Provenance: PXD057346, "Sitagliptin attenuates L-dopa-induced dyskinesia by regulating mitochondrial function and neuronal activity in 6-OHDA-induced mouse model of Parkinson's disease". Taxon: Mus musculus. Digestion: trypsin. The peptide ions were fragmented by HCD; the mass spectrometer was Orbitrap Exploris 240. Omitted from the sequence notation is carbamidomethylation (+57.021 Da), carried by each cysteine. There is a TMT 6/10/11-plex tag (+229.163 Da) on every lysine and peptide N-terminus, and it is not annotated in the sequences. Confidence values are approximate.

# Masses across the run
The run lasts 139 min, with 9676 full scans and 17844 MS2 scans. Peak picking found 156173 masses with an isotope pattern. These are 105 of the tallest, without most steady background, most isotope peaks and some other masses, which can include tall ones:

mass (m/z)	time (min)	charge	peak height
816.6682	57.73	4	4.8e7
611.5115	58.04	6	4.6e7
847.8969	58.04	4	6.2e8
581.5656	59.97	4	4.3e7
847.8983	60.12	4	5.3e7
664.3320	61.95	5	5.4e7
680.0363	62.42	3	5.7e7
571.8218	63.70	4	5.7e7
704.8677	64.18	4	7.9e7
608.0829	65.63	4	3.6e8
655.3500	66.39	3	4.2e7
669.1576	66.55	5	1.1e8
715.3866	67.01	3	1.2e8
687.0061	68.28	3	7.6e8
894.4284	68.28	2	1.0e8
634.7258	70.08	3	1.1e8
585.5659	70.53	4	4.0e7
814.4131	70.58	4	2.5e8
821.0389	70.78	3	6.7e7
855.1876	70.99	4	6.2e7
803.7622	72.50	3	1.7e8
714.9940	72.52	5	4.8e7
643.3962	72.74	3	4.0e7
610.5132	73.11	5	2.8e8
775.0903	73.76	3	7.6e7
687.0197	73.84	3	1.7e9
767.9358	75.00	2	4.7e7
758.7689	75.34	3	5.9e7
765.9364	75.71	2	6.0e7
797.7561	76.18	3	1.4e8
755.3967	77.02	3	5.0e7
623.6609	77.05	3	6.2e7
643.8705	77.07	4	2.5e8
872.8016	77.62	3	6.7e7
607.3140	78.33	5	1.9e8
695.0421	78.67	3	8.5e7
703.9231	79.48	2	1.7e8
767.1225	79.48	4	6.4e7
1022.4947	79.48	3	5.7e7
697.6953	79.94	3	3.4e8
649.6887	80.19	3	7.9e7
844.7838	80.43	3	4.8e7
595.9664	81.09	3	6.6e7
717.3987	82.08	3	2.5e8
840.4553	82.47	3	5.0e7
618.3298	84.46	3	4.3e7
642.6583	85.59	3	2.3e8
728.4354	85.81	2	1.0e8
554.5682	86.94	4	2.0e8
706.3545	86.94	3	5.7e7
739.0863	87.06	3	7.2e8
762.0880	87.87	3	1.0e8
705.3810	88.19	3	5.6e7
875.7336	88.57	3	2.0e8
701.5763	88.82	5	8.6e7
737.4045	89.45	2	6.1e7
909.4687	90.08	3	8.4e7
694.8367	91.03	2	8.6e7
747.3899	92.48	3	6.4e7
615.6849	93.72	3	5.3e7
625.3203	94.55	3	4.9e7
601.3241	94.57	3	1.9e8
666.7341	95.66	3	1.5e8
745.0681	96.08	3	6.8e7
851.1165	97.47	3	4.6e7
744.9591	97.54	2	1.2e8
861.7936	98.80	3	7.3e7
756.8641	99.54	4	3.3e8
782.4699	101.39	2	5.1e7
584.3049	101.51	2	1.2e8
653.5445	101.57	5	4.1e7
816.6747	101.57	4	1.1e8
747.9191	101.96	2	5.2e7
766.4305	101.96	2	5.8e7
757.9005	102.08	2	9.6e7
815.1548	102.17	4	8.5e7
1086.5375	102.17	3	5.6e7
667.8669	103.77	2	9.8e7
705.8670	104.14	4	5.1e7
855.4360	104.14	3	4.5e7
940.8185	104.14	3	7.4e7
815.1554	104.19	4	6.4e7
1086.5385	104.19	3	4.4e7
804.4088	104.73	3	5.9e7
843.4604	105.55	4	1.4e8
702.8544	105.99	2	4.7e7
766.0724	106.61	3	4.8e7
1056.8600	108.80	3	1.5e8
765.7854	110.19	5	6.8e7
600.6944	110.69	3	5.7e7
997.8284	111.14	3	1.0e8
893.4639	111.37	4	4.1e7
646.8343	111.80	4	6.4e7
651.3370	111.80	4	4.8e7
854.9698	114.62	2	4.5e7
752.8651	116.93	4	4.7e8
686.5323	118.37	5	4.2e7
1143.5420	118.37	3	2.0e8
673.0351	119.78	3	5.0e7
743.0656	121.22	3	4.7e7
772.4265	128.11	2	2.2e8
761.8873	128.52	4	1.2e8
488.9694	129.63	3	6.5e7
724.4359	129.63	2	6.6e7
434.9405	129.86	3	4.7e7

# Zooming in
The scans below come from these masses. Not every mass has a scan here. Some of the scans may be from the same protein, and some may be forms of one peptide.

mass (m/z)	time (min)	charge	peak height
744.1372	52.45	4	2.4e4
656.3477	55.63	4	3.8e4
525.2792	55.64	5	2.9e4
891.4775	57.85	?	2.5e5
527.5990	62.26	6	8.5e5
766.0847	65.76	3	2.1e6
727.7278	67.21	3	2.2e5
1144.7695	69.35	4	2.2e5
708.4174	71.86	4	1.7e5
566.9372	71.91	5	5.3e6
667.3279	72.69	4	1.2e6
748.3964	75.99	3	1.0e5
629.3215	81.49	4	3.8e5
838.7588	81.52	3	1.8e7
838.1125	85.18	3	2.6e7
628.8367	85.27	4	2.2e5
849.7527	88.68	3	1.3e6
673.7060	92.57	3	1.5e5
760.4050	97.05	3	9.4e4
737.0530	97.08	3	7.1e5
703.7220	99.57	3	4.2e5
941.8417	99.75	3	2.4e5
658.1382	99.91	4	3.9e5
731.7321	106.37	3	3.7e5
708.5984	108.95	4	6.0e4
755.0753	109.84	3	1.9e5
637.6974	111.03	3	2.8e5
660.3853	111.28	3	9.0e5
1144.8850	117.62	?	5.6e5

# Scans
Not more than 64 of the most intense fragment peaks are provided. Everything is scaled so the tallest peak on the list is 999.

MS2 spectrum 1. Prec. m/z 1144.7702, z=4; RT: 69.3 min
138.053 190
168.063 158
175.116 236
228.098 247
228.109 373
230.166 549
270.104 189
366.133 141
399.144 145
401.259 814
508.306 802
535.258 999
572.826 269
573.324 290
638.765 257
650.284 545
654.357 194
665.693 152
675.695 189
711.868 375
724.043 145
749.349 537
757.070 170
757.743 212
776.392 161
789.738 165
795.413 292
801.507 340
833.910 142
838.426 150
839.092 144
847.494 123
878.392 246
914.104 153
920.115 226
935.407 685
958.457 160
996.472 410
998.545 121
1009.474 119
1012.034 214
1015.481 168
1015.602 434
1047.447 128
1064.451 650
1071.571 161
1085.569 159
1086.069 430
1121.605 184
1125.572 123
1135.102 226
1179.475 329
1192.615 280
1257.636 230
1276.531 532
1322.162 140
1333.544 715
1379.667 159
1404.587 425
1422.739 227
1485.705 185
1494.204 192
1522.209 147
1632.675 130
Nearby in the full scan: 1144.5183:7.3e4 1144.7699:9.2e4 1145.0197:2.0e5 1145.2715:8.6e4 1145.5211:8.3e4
Top hit: not identified

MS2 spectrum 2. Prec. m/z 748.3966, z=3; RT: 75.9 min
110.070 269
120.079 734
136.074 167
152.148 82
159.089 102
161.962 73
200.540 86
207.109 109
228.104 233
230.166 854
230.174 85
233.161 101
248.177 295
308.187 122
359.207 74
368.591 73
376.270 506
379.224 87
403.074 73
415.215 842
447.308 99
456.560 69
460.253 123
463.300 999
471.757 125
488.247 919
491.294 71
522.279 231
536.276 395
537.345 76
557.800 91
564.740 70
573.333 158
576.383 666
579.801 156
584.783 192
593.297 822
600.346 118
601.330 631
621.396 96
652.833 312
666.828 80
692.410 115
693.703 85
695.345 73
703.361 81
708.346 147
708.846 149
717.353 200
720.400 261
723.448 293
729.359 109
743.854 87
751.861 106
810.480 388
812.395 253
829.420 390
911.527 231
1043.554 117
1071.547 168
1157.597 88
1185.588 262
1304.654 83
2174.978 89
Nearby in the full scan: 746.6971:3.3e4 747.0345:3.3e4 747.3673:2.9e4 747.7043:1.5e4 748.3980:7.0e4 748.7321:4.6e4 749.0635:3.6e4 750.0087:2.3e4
Top hit: QREADIQ(deam)NFTSFISK
ID confidence: 98%
Protein: Enoyl-CoA delta isomerase 1, mitochondrial (Eci1, P42125)
Explained peaks:
imm F 120.079
tag ion 230.166
y1 376.270
b5^2+ 415.215
y2 463.300
b6^2+ 471.757
b7^2+ 536.276
y3 576.383
b8-NH3^2+ 584.783
b8^2+ 593.297
b9^2+ 666.828
b10-H2O^2+ 708.346
b10-NH3^2+ 708.846
b10^2+ 717.353
y4 723.448
b11-H2O^2+ 751.861
y5 810.480
b5-NH3 812.395
b5 829.420
y6 911.527
a7 1043.554
b7 1071.547
a8 1157.597
b8 1185.588

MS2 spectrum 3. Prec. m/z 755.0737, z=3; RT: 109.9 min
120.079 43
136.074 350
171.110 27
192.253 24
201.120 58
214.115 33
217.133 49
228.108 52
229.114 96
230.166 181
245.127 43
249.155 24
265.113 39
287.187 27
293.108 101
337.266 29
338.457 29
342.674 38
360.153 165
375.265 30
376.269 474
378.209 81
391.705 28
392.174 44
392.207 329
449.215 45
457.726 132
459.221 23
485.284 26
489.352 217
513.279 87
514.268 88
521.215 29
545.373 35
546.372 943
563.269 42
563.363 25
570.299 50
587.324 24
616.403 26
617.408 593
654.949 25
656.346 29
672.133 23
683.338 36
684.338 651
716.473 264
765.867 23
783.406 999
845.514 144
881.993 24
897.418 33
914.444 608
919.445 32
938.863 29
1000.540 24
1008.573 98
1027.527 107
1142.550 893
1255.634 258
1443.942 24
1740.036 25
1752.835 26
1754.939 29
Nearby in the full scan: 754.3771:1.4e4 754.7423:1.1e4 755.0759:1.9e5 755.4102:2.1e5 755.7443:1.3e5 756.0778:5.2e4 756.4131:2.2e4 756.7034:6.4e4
Top hit: GPEGNVMIDLYEVAGIK
ID confidence: 99%
Protein: VPS10 domain-containing receptor SorCS1 (Sorcs1, Q9JLC4)
Explained peaks:
imm Y 136.074
VA internal 171.110
ID-CO internal 201.120
NV internal 214.115
MI-CO internal 217.133
ID internal 229.114
tag ion 230.166
MI internal 245.127
YE-CO internal 265.113
b1 287.187
YE internal 293.108
MID internal 360.153
y1 376.269
DLY internal 392.174
VMID internal 459.221
a3 485.284
y2 489.352
b3 513.279
DLYE internal 521.215
y3 546.372
b4 570.299
y4 617.408
a5 656.346
b5 684.338
y5 716.473
b6 783.406
y6 845.514
b7-NH3 897.418
b7 914.444
y7 1008.573
b8 1027.527
b9 1142.550
b10 1255.634

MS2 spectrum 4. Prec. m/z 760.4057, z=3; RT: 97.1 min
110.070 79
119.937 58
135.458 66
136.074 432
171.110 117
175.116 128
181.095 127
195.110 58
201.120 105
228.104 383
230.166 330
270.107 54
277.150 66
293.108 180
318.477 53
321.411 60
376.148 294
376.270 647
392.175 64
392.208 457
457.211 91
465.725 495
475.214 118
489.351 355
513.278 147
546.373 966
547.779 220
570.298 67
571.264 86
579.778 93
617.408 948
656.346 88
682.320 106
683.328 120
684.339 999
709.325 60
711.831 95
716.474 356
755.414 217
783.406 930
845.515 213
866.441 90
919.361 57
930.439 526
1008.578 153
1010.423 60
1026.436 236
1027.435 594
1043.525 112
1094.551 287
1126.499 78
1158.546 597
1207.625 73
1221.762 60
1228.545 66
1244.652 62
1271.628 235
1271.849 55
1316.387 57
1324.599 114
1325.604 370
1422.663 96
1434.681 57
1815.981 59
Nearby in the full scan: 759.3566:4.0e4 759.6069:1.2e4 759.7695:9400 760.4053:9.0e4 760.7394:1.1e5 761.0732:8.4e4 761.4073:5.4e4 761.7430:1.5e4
Relative to scan 3, this peptide measures about 16.00 Da heavier. The peaks in common include that scan's b6, y1, y2, y3, y4, y5, y6 and y7. Moved by the same mass: scan 3's b7 to 930.439, b8 to 1043.525, b9 to 1158.546, b10 to 1271.628.
Top hit: GPEGNVM(ox)IDLYEVAGIK
ID confidence: 99%
Protein: VPS10 domain-containing receptor SorCS1 (Sorcs1, Q9JLC4)
Explained peaks:
imm Y 136.074
VA internal 171.110
tag ion 230.166
LY internal 277.150
YE internal 293.108
M(ox)ID internal 376.148
y1 376.270
DLY internal 392.175
VM(ox)ID internal 475.214
y2 489.351
b3 513.278
y3 546.373
b4 570.298
y4 617.408
a5 656.346
b5 684.339
y5 716.474
a6 755.414
b6 783.406
y6 845.515
b7-CH4SO 866.441
b7 930.439
y7 1008.578
b8 1043.525
b9-CH4SO 1094.551
b9 1158.546
b10-CH4SO 1207.625
b10 1271.628
b11 1434.681

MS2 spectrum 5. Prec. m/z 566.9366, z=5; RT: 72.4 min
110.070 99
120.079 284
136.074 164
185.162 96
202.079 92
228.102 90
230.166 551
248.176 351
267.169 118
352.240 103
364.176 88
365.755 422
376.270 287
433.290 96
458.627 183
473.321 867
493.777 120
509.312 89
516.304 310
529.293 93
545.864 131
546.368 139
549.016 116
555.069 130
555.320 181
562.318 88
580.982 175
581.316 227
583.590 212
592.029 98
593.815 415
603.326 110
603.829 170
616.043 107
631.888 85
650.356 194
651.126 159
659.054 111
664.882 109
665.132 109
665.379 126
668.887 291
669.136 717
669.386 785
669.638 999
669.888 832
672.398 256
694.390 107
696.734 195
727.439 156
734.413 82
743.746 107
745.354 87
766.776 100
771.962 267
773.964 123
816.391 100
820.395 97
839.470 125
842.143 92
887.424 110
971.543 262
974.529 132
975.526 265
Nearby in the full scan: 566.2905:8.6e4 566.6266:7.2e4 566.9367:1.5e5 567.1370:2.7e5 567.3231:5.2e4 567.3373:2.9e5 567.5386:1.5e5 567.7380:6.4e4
Top hit: FRPLNEAEILRGDKFIPK
ID confidence: 99%
Protein: Kinesin heavy chain isoform 5C (Kif5c, P28738)
Explained peaks:
imm F 120.079
tag ion 230.166
b2^2+ 267.169
y1 376.270
y2 473.321
b6^2+ 493.777
b2-NH3 516.304
b7^2+ 529.293
y5^2+ 545.864
y5^2+ isotope 546.368
y10^3+ 549.016
b13^3+ 580.982
b13^3+ isotope 581.316
y11^3+ 592.029
b8^2+ 593.815
y7^2+ 631.888
b9^2+ 650.356
y14^3+ 696.734
y16^3+ 766.776

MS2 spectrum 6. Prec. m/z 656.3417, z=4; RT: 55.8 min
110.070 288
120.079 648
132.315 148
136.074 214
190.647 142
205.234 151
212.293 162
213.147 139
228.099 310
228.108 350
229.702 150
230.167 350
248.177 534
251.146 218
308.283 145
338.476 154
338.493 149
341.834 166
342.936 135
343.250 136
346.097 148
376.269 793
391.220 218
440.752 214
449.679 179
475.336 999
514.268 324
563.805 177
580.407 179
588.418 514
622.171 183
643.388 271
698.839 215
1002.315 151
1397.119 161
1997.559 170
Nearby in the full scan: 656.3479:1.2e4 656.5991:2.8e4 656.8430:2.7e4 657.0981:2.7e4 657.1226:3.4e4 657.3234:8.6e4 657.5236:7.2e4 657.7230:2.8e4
Top hit: LHDSVVM(ox)VTQESDNSFLVK
ID confidence: 90%
Protein: Adipose-secreted signaling protein (Adissp, Q9D1K7)
Explained peaks:
imm H 110.070
imm F 120.079
tag ion 230.167
b1 343.250
y1 376.269
b5^2+ 391.220
b6^2+ 440.752
y2 475.336
b7^2+ 514.268
b8^2+ 563.805
y3 588.418

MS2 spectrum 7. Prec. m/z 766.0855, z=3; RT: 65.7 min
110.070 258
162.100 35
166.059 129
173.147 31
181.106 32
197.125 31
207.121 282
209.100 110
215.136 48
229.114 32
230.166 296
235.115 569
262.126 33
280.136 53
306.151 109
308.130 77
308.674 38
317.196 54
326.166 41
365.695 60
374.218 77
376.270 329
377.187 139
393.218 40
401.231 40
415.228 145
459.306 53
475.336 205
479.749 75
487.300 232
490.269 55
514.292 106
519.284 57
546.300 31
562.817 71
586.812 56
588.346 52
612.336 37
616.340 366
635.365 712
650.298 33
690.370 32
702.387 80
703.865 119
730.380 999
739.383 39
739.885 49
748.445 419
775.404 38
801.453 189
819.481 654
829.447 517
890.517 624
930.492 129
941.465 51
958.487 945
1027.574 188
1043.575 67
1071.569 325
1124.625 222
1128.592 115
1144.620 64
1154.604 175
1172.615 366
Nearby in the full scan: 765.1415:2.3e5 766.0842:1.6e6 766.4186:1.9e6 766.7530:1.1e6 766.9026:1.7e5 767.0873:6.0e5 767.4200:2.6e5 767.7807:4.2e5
Top hit: SGLENVELTPHAAICVK
ID confidence: 99%
Protein: Protein FAM171B (Fam171b, Q14CH0)
Explained peaks:
imm H 110.070
HA-CO internal 181.106
LT-H2O internal 197.125
PH-CO internal 207.121
HA internal 209.100
LT internal 215.136
VE internal 229.114
tag ion 230.166
PH internal 235.115
HAA internal 280.136
PHA internal 306.151
b1 317.196
b2 374.218
y1 376.270
PHAA internal 377.187
HAAI internal 393.218
a3 459.306
y2 475.336
b3 487.300
PHAAI internal 490.269
y7^2+ 514.292
y8^2+ 562.817
a4 588.346
b4 616.340
y3 635.365
PHAAIC internal 650.298
a5 702.387
b11^2+ 703.865
b5 730.380
b12^2+ 739.383
b12^2+ isotope 739.885
y4 748.445
a6 801.453
y5 819.481
b6 829.447
y6 890.517
a7 930.492
b7-NH3 941.465
b7 958.487
y7 1027.574
a8 1043.575
b8 1071.569
y8 1124.625
a9 1144.620
b9-H2O 1154.604
b9 1172.615

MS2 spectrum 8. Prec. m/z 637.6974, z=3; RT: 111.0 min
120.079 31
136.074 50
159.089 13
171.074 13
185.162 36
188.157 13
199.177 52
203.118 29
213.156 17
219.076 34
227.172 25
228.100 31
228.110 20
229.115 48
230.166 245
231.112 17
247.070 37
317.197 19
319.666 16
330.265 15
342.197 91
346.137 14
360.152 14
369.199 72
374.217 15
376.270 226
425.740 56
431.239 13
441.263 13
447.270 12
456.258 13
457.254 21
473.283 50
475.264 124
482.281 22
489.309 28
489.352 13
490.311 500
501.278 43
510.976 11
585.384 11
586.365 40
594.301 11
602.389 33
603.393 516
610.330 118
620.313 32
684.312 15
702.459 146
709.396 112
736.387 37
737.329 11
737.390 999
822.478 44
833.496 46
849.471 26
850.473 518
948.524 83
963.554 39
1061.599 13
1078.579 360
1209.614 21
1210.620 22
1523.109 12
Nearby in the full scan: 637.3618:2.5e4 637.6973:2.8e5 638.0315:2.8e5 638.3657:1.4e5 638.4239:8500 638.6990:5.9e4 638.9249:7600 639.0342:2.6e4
Top hit: SGTYVLIDMVLNK
ID confidence: 99%
Protein: Receptor-type tyrosine-protein phosphatase N2 (Ptprn2, P80560)
Explained peaks:
imm Y 136.074
VL-CO internal 185.162
LI-CO internal 199.177
MV-CO internal 203.118
VL internal 213.156
DM-CO internal 219.076
LI internal 227.172
ID internal 229.115
tag ion 230.166
MV internal 231.112
DM internal 247.070
b1 317.197
LID internal 342.197
DMV internal 346.137
IDM internal 360.152
b2 374.217
y1 376.270
VLID internal 441.263
a3 447.270
b3-H2O 457.254
y2-NH3 473.283
b3 475.264
y2 490.311
y3-H2O 585.384
y3-NH3 586.365
y3 603.393
b4-H2O 620.313
y4 702.459
a5 709.396
b5 737.390
a6 822.478
y5 833.496
b6 850.473
y6 948.524
b7 963.554
y7 1061.599
b8 1078.579
b9 1209.614
b9 isotope 1210.620

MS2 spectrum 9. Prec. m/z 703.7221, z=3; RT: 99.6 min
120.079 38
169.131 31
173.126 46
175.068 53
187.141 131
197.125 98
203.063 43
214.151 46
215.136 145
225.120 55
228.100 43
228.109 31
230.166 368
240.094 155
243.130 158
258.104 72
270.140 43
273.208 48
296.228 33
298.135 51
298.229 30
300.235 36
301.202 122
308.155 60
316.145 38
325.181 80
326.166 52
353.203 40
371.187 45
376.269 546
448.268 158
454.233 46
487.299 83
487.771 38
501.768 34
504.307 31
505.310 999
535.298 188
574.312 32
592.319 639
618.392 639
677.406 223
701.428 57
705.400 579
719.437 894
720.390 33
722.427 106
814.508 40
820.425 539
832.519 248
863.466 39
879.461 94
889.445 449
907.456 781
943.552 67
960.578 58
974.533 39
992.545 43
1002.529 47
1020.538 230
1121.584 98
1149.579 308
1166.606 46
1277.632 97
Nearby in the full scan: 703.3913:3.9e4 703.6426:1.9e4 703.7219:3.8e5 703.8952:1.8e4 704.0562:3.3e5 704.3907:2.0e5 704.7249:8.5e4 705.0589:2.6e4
Top hit: AFSGLN(deam)SLEQLTLEK
ID confidence: 99%
Protein: Leucine-rich repeat and immunoglobulin-like domain-containing nogo receptor-interacting protein 1 (Lingo1, Q9D1T0)
Explained peaks:
imm F 120.079
N(deam)S-CO internal 175.068
LT-CO internal 187.141
LT-H2O internal 197.125
N(deam)S internal 203.063
LT internal 215.136
LE-H2O internal 225.120
tag ion 230.166
EQ-H2O internal 240.094
LE internal 243.130
EQ internal 258.104
a1 273.208
LN(deam)S-H2O internal 298.135
b1 301.202
LN(deam)S internal 316.145
LEQ internal 371.187
y1 376.269
b2 448.268
y2-H2O 487.299
y2 505.310
b3 535.298
b4-H2O 574.312
b4 592.319
y3 618.392
a5 677.406
y4-H2O 701.428
b5 705.400
y4 719.437
y5-H2O 814.508
b6 820.425
y5 832.519
a7 879.461
b7-H2O 889.445
b7 907.456
y6-NH3 943.552
y6 960.578
a8 992.545
b8-H2O 1002.529
b8 1020.538
a9 1121.584
b9 1149.579
b10 1277.632

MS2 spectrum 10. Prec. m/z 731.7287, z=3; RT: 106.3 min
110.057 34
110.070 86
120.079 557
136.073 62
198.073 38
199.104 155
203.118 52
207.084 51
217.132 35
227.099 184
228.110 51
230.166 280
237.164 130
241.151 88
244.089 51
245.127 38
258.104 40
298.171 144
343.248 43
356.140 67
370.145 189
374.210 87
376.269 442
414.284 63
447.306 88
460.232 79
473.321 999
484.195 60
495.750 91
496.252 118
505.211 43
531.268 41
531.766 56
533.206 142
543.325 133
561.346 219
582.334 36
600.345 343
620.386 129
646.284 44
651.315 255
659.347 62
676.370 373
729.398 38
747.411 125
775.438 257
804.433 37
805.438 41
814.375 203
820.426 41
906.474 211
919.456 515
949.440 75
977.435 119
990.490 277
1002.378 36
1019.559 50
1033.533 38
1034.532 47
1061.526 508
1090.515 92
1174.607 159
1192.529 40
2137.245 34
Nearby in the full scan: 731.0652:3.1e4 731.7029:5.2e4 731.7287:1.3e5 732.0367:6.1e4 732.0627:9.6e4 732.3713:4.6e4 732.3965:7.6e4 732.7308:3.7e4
Top hit: IAEGFGDAALIMVDNAK
ID confidence: 99%
Protein: ER membrane protein complex subunit 8 (Emc8, O70378)
Explained peaks:
imm F 120.079
IM-CO internal 217.132
tag ion 230.166
GDA internal 244.089
IM internal 245.127
AEG internal 258.104
b1 343.248
y1 376.269
b2 414.284
y2 447.306
b3 543.325
y3 561.346
b4-H2O 582.334
b4 600.345
y4-NH3 659.347
y4 676.370
b5-H2O 729.398
b5 747.411
y5 775.438
b6 804.433
y6 906.474
b7 919.456
b8 990.490
y7 1019.559
a9 1033.533
a9 isotope 1034.532
b9 1061.526
b10 1174.607

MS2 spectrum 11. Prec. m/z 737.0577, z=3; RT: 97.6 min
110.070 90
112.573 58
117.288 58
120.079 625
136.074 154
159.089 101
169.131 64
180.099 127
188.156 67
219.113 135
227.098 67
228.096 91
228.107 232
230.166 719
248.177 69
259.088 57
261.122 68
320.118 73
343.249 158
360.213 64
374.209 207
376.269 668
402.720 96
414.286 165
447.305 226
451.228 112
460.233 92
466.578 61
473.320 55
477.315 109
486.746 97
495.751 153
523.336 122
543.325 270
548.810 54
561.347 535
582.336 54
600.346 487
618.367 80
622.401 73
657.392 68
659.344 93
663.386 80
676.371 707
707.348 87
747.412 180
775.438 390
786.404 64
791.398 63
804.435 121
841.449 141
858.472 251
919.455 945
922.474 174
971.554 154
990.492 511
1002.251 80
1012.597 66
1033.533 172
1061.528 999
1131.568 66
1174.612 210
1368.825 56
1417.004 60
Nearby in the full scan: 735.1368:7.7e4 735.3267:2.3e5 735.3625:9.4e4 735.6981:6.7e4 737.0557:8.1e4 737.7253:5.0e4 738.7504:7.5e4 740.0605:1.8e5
Relative to scan 10, the neutral mass is about 15.99 Da heavier. The peaks in common include scan 10's b8, b9, b10, y1, y2, y3, y4 and y5. Moved by the same mass: that scan's y6 to 922.474.
Top hit: IAEGFGDAALIM(ox)VDNAK
ID confidence: 99%
Protein: ER membrane protein complex subunit 8 (Emc8, O70378)
Explained peaks:
imm F 120.079
tag ion 230.166
IM(ox) internal 261.122
FGD internal 320.118
b1 343.249
y1 376.269
b2 414.286
y2 447.305
b3 543.325
y3 561.347
b4-H2O 582.336
b4 600.346
y4-NH3 659.344
y4 676.371
b5 747.412
y5 775.438
b6 804.435
y6-CH4SO 858.472
b7 919.455
y6 922.474
y7-CH4SO 971.554
b8 990.492
a9 1033.533
b9 1061.528
b10 1174.612

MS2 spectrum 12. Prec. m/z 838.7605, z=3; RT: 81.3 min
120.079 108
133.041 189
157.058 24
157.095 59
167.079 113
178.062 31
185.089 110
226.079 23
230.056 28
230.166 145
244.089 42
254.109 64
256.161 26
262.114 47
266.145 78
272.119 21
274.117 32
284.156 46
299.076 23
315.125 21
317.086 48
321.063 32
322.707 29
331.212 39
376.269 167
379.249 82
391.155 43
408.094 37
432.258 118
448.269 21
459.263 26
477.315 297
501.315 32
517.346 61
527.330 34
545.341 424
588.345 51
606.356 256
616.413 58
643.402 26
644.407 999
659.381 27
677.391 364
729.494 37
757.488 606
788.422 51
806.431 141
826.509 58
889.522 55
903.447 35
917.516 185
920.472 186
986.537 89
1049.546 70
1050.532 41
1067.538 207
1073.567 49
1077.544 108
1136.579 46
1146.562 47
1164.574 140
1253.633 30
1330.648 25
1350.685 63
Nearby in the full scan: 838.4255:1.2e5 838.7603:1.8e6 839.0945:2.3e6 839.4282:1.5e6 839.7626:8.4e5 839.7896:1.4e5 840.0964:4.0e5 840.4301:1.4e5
Top hit: TTIVICCSPSVFNEAETK
ID confidence: 99%
Protein: Kinesin heavy chain isoform 5C (Kif5c, P28738)
Explained peaks:
imm F 120.079
imm C(cam) 133.041
SP-CO internal 157.095
SP-H2O internal 167.079
SP internal 185.089
NE-H2O internal 226.079
tag ion 230.166
NE internal 244.089
SPS-H2O internal 254.109
FN internal 262.114
PSV-H2O internal 266.145
SPS internal 272.119
IC internal 274.117
PSV internal 284.156
NEA internal 315.125
CC internal 321.063
b1 331.212
y1 376.269
FNE internal 391.155
CCS internal 408.094
b2 432.258
y2 477.315
a3 517.346
b3-H2O 527.330
b3 545.341
y3-H2O 588.345
y3 606.356
a4 616.413
b4 644.407
y4-H2O 659.381
y4 677.391
a5 729.494
b5 757.488
y5-H2O 788.422
y5 806.431
a6 889.522
y6-NH3 903.447
b6 917.516
y6 920.472
a7 1049.546
y7 1067.538
b7 1077.544
a8 1136.579
b8-H2O 1146.562
b8 1164.574
y9 1253.633
b10-H2O 1330.648
y10 1350.685

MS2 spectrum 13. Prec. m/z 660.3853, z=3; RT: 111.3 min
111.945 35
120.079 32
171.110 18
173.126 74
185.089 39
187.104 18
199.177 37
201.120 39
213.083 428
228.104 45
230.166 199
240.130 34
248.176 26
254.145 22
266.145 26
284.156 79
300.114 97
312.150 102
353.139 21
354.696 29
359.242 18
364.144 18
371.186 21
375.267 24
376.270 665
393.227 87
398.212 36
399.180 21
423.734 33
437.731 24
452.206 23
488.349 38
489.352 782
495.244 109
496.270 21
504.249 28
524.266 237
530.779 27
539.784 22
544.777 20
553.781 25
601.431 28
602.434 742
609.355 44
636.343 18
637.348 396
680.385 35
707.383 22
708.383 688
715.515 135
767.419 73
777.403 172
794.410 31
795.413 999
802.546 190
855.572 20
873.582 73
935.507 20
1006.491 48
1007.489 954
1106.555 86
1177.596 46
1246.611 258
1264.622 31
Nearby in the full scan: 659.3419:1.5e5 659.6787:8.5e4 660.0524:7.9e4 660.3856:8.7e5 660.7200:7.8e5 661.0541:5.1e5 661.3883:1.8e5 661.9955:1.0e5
Top hit: YMLASPDVASILLK
ID confidence: 99%
Protein: Sodium/myo-inositol cotransporter (Slc5a3, Q9JKZ2)
Explained peaks:
VA internal 171.110
SI-CO internal 173.126
SP internal 185.089
SI internal 201.120
PD internal 213.083
tag ion 230.166
SPD internal 300.114
PDV internal 312.150
y1-NH3 359.242
y1 376.270
b1 393.227
SPDV internal 399.180
y2 489.352
a2 496.270
b2 524.266
y3 602.434
a3 609.355
b3 637.348
a4 680.385
b4 708.383
y4 715.515
a5 767.419
b5-H2O 777.403
b5 795.413
y5 802.546
y6-H2O 855.572
y6 873.582
b7 1007.489
b8 1106.555
b9 1177.596
b10-H2O 1246.611
b10 1264.622

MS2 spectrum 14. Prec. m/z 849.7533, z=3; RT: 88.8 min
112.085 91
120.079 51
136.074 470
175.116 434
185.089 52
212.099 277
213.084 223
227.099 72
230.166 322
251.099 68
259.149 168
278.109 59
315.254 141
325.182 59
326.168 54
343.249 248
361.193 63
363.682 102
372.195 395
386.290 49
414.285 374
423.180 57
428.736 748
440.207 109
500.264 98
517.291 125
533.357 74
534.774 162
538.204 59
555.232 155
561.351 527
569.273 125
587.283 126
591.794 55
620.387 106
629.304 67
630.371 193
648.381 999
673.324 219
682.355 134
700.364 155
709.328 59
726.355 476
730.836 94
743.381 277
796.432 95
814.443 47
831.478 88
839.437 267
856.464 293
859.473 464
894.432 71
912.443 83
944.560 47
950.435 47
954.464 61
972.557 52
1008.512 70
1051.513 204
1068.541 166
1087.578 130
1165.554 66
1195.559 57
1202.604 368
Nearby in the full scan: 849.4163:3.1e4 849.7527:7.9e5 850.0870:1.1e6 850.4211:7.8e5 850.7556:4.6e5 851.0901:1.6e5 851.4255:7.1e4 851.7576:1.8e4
Top hit: LAFSPNLDDYNPDIPEWRR
ID confidence: 99%
Protein: VPS10 domain-containing receptor SorCS1 (Sorcs1, Q9JLC4)
Explained peaks:
imm R-NH3 112.085
imm F 120.079
imm Y 136.074
y1 175.116
SP internal 185.089
PN internal 212.099
PD internal 213.084
PE internal 227.099
tag ion 230.166
y3^2+ 259.149
YN internal 278.109
a1 315.254
PNL internal 325.182
PDI internal 326.168
b1 343.249
y5-NH3^2+ 363.682
y5^2+ 372.195
a2 386.290
b2 414.285
y6^2+ 428.736
PNLD internal 440.207
y3-NH3 500.264
y3 517.291
a3 533.357
y8^2+ 534.774
PNLDD internal 555.232
b3 561.351
PEWR internal 569.273
y9^2+ 591.794
a4 620.387
y4-NH3 629.304
b4-H2O 630.371
b4 648.381
y10^2+ 673.324
y5-NH3 726.355
y11^2+ 730.836
y5 743.381
a6 831.478
y6-NH3 839.437
y6 856.464
b6 859.473
a7 944.560
y15^2+ 950.435
y7-NH3 954.464
b7 972.557
y8-NH3 1051.513
y8 1068.541
b8 1087.578
y9-NH3 1165.554
b9 1202.604

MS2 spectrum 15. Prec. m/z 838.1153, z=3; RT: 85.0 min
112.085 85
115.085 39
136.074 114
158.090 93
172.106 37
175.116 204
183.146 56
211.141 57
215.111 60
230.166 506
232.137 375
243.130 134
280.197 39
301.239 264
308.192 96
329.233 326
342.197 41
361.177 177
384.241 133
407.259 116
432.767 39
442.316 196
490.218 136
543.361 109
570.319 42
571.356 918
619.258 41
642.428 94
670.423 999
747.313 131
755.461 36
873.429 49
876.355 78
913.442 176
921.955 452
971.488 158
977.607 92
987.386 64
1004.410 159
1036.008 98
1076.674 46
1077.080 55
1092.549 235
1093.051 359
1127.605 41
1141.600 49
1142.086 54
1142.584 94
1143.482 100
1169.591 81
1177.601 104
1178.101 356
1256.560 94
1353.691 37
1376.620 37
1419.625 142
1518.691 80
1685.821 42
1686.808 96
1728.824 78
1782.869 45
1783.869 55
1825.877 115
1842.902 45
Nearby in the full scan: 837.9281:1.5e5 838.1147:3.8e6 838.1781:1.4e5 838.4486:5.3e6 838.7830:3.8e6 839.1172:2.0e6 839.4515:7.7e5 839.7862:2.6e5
Top hit: VLEVPPIVYLRQEQEEEGR
ID confidence: 99%
Protein: Cytosolic acyl coenzyme A thioester hydrolase (Acot7, Q91V12)
Explained peaks:
imm R-NH3 112.085
imm Y 136.074
y1-NH3 158.090
y1 175.116
PI-CO internal 183.146
PI internal 211.141
y2-NH3 215.111
tag ion 230.166
y2 232.137
LE internal 243.130
a1 301.239
PPI internal 308.192
b1 329.233
LEV internal 342.197
y3 361.177
VPPI internal 407.259
b2 442.316
y4 490.218
a3 543.361
PPIVY internal 570.319
b3 571.356
y5 619.258
a4 642.428
b4 670.423
y6 747.313
y14^2+ 873.429
y7 876.355
y15-NH3^2+ 913.442
y15^2+ 921.955
y16^2+ 971.488
b7 977.607
y8-NH3 987.386
y8 1004.410
y17^2+ 1036.008
b8 1076.674
y18^2+ 1092.549
y18^2+ isotope 1093.051
y9-NH3 1143.482
y10-NH3 1256.560
y11-NH3 1419.625
y12-NH3 1518.691
y14-NH3 1728.824
y15-NH3 1825.877
y15 1842.902

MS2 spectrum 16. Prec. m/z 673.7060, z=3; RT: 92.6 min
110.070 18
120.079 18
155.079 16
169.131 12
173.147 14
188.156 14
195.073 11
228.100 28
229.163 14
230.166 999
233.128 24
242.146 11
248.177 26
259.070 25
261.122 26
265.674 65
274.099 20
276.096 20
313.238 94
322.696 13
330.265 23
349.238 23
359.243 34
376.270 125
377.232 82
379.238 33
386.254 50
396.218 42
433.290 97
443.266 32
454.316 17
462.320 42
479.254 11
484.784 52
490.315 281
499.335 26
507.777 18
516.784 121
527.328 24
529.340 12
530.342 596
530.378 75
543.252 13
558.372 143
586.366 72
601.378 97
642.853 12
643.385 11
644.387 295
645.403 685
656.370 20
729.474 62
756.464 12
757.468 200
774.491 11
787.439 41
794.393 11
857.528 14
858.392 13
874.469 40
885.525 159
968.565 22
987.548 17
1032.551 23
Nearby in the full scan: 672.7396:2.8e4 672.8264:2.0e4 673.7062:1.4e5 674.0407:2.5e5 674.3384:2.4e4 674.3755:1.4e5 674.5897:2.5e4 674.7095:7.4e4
Top hit: FIPGLQM(ox)LSDAAPGK
ID confidence: 99%
Protein: Dimethyladenosine transferase 1, mitochondrial (Tfb1m, Q8JZM0)
Explained peaks:
imm F 120.079
PG internal 155.079
tag ion 230.166
M(ox)L-CO internal 233.128
LQ internal 242.146
M(ox)L internal 261.122
y3^2+ 265.674
SDA internal 274.099
QM(ox) internal 276.096
a1 349.238
y1-NH3 359.243
y1 376.270
b1 377.232
PGLQ internal 396.218
y2 433.290
a2 462.320
b2 490.315
y3 530.342
PGLQM(ox) internal 543.252
y4 601.378
b4 644.387
a5 729.474
b5 757.468
y6 787.439
a6 857.528
y7 874.469
b6 885.525
b7-CH4SO 968.565
y8 987.548
b7 1032.551

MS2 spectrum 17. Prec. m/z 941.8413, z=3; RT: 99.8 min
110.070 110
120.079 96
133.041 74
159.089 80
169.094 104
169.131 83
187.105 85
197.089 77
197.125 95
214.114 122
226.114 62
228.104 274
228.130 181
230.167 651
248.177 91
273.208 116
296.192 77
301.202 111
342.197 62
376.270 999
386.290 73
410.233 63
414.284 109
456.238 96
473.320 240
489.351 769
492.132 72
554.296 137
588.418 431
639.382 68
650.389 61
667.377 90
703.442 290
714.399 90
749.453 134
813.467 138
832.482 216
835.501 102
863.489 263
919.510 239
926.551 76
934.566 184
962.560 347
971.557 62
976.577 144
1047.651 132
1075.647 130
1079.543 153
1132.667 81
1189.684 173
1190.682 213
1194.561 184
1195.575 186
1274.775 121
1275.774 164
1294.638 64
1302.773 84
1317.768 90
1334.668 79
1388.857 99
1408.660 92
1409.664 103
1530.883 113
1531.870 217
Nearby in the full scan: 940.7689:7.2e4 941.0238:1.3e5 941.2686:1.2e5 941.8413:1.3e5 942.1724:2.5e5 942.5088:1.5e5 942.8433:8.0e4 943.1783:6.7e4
Top hit: no confident match

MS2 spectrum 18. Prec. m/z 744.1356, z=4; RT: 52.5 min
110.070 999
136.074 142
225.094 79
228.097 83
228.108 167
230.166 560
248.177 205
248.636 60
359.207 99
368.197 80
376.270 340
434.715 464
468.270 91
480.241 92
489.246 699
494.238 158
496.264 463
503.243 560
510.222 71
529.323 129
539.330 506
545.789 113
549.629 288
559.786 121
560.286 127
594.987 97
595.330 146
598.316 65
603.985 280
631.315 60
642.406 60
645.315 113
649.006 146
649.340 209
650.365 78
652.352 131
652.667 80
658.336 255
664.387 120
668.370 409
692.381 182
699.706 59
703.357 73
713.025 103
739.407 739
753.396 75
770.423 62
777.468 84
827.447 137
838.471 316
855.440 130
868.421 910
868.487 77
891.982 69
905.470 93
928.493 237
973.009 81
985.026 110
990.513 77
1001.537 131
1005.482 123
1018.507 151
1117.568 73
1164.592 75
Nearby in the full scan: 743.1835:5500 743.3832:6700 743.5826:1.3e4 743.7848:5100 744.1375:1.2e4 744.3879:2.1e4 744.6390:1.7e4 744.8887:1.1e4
Top hit: EHVGTDHLGNKYYYVAEYK
ID confidence: 99%
Protein: NADH dehydrogenase [ubiquinone] 1 alpha subcomplex assembly factor 2 (Ndufaf2, Q59J78)
Explained peaks:
imm H 110.070
imm Y 136.074
tag ion 230.166
b2^2+ 248.636
b1 359.207
b5-H2O^2+ 368.197
y1 376.270
b6^2+ 434.715
a2 468.270
b7-H2O^2+ 494.238
b2 496.264
b7^2+ 503.243
GNK internal 529.323
y2 539.330
b11^3+ 549.629
b8^2+ 559.786
b8^2+ isotope 560.286
b3 595.330
b12^3+ 603.985
LGNK internal 642.406
b10^2+ 645.315
y3-H2O 650.365
b4 652.352
b13^3+ 658.336
y3 668.370
GNKY internal 692.381
y4 739.407
b5 753.396
y5 838.471
b6 868.421
b12^2+ 905.470
y11^2+ 928.493
y12^2+ 985.026
y6 1001.537
b7 1005.482
y7 1164.592

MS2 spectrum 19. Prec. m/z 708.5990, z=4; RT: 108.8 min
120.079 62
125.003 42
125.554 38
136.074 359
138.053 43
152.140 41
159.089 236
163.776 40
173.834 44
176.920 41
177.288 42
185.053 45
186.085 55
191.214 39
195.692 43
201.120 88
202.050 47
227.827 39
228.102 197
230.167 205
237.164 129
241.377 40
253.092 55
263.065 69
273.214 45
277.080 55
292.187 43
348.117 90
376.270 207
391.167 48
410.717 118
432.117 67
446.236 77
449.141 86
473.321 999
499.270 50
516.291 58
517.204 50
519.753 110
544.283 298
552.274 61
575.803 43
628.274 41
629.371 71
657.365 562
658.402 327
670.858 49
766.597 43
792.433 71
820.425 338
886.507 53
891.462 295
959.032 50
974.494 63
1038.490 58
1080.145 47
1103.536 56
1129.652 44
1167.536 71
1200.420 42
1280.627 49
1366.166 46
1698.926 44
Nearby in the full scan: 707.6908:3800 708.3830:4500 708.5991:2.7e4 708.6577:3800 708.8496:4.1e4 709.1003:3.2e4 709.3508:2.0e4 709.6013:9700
Top hit: EGQLYAM(ox)ELQGFWM(ox)DIGQPK
ID confidence: 99%
Protein: Mannose-1-phosphate guanylyltransferase catalytic subunit beta (Gmppb, Q8BTZ7)
Explained peaks:
imm F 120.079
imm Y 136.074
imm W 159.089
GQ internal 186.085
tag ion 230.167
y2^2+ 237.164
M(ox)D internal 263.065
M(ox)E internal 277.080
AM(ox)E internal 348.117
y1 376.270
LQGF internal 446.236
WM(ox)D internal 449.141
y2 473.321
a3 516.291
b3 544.283
a4 629.371
b4 657.365
y4 658.402
a5 792.433
b5 820.425
y6 886.507
b6 891.462
b7-CH4SO 974.494
b7 1038.490
b8-CH4SO 1103.536
b8 1167.536
b9 1280.627

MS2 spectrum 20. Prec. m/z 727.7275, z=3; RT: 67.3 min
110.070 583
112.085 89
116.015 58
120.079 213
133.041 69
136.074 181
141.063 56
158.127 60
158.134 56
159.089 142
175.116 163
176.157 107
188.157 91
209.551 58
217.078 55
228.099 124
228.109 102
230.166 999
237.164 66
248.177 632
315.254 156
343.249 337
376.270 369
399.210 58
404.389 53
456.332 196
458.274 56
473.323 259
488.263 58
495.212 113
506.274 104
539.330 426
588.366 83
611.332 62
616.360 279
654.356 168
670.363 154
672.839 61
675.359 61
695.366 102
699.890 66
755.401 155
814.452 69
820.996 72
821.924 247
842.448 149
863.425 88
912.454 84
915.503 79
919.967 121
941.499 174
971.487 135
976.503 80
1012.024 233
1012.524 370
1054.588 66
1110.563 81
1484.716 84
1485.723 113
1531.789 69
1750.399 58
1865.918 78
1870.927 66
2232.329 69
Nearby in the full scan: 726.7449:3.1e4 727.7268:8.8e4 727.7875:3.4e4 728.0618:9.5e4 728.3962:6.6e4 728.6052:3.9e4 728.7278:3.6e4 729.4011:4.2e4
Top hit: LLCPEERISVTDYK
ID confidence: 99%
Protein: Adenylyltransferase and sulfurtransferase MOCS3 (Mocs3, A2BDX3)
Explained peaks:
imm R-NH3 112.085
imm C(cam) 133.041
imm Y 136.074
tag ion 230.166
a1 315.254
b1 343.249
y1 376.270
b2 456.332
y2 539.330
a3 588.366
b3 616.360
y3 654.356
y9^2+ 670.363
y4 755.401
a5 814.452
b12^2+ 821.924
b5 842.448
y12^2+ 863.425
y13^2+ 919.967
y6 941.499
b6 971.487
y7 1054.588
b7-NH3 1110.563

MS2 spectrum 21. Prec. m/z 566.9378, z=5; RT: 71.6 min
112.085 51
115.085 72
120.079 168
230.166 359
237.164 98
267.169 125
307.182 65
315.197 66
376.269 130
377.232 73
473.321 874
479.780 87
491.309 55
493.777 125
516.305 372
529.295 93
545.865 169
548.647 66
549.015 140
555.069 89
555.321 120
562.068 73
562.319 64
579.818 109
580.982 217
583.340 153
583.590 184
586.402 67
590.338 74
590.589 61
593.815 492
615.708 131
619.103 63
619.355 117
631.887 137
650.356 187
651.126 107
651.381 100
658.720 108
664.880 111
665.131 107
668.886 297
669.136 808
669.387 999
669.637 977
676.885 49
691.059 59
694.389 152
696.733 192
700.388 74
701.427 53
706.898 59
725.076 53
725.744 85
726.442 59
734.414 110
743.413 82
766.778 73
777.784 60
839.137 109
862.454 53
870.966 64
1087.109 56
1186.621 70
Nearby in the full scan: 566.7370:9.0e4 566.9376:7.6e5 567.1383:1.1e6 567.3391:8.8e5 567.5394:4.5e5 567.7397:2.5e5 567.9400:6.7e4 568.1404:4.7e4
The same precursor as scan 5. The peaks in common include that scan's b13^3+, y1, y2, y5^2+, y7^2+, y10^3+, y14^3+ and y16^3+.
Top hit: FRPLNEAEILRGDKFIPK
ID confidence: 99%
Protein: Kinesin heavy chain isoform 5C (Kif5c, P28738)
Explained peaks:
imm R-NH3 112.085
imm F 120.079
tag ion 230.166
y2^2+ 237.164
b2^2+ 267.169
b3-NH3^2+ 307.182
y1 376.269
b1 377.232
y2 473.321
b6^2+ 493.777
b2-NH3 516.305
b7^2+ 529.295
y5^2+ 545.865
y10^3+ 549.015
b13^3+ 580.982
y3 586.402
b8^2+ 593.815
y12^3+ 615.708
y7^2+ 631.887
b9^2+ 650.356
y13^3+ 658.720
y14^3+ 696.733
y8-NH3^2+ 701.427
b10^2+ 706.898
b4-NH3 726.442
y16^3+ 766.778
b13-NH3^2+ 862.454
b13^2+ 870.966
b8 1186.621

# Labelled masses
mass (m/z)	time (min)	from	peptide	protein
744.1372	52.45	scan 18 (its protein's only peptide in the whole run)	EHVGTDHLGNKYYYVAEYK	Ndufaf2 (rests on one peptide)
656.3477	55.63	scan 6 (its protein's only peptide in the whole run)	LHDSVVM(ox)VTQESDNSFLVK	Adissp (rests on one peptide)
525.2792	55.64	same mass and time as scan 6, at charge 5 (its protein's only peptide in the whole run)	LHDSVVM(ox)VTQESDNSFLVK	Adissp (rests on one peptide)
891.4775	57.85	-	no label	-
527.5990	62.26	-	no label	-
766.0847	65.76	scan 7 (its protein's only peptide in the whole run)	SGLENVELTPHAAICVK	Fam171b (rests on one peptide)
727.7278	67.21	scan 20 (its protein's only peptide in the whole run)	LLCPEERISVTDYK	Mocs3 (rests on one peptide)
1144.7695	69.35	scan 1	no label	-
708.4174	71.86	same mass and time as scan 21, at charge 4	FRPLNEAEILRGDKFIPK	Kif5c
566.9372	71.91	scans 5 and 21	FRPLNEAEILRGDKFIPK	Kif5c
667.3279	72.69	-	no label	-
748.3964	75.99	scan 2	QREADIQ(deam)NFTSFISK	Eci1
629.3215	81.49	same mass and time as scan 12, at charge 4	TTIVICCSPSVFNEAETK	Kif5c
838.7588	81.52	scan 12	TTIVICCSPSVFNEAETK	Kif5c
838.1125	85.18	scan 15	VLEVPPIVYLRQEQEEEGR	Acot7
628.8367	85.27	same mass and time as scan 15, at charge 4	VLEVPPIVYLRQEQEEEGR	Acot7
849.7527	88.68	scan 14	LAFSPNLDDYNPDIPEWRR	Sorcs1
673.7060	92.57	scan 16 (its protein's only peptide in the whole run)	FIPGLQM(ox)LSDAAPGK	Tfb1m (rests on one peptide)
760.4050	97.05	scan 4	GPEGNVM(ox)IDLYEVAGIK	Sorcs1
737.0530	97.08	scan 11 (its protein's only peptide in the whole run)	IAEGFGDAALIM(ox)VDNAK	Emc8 (rests on one peptide)
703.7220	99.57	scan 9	AFSGLN(deam)SLEQLTLEK	Lingo1
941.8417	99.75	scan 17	no label	-
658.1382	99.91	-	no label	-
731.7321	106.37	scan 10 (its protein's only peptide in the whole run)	IAEGFGDAALIMVDNAK	Emc8 (rests on one peptide)
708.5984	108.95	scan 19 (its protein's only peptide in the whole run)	EGQLYAM(ox)ELQGFWM(ox)DIGQPK	Gmppb (rests on one peptide)
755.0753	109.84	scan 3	GPEGNVMIDLYEVAGIK	Sorcs1
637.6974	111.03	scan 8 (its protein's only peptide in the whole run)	SGTYVLIDMVLNK	Ptprn2 (rests on one peptide)
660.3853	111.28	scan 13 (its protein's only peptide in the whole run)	YMLASPDVASILLK	Slc5a3 (rests on one peptide)
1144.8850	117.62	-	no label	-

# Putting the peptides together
- Scans 3, 4 and 14: 2 peptides of VPS10 domain-containing receptor SorCS1 (Sorcs1, Q9JLC4). These scans cover residues 460-476 and 980-998 of its 1167 residues.
- Scans 5, 12 and 21: 2 peptides of Kinesin heavy chain isoform 5C (Kif5c, P28738). These scans cover residues 15-32 and 298-315 of its 956 residues.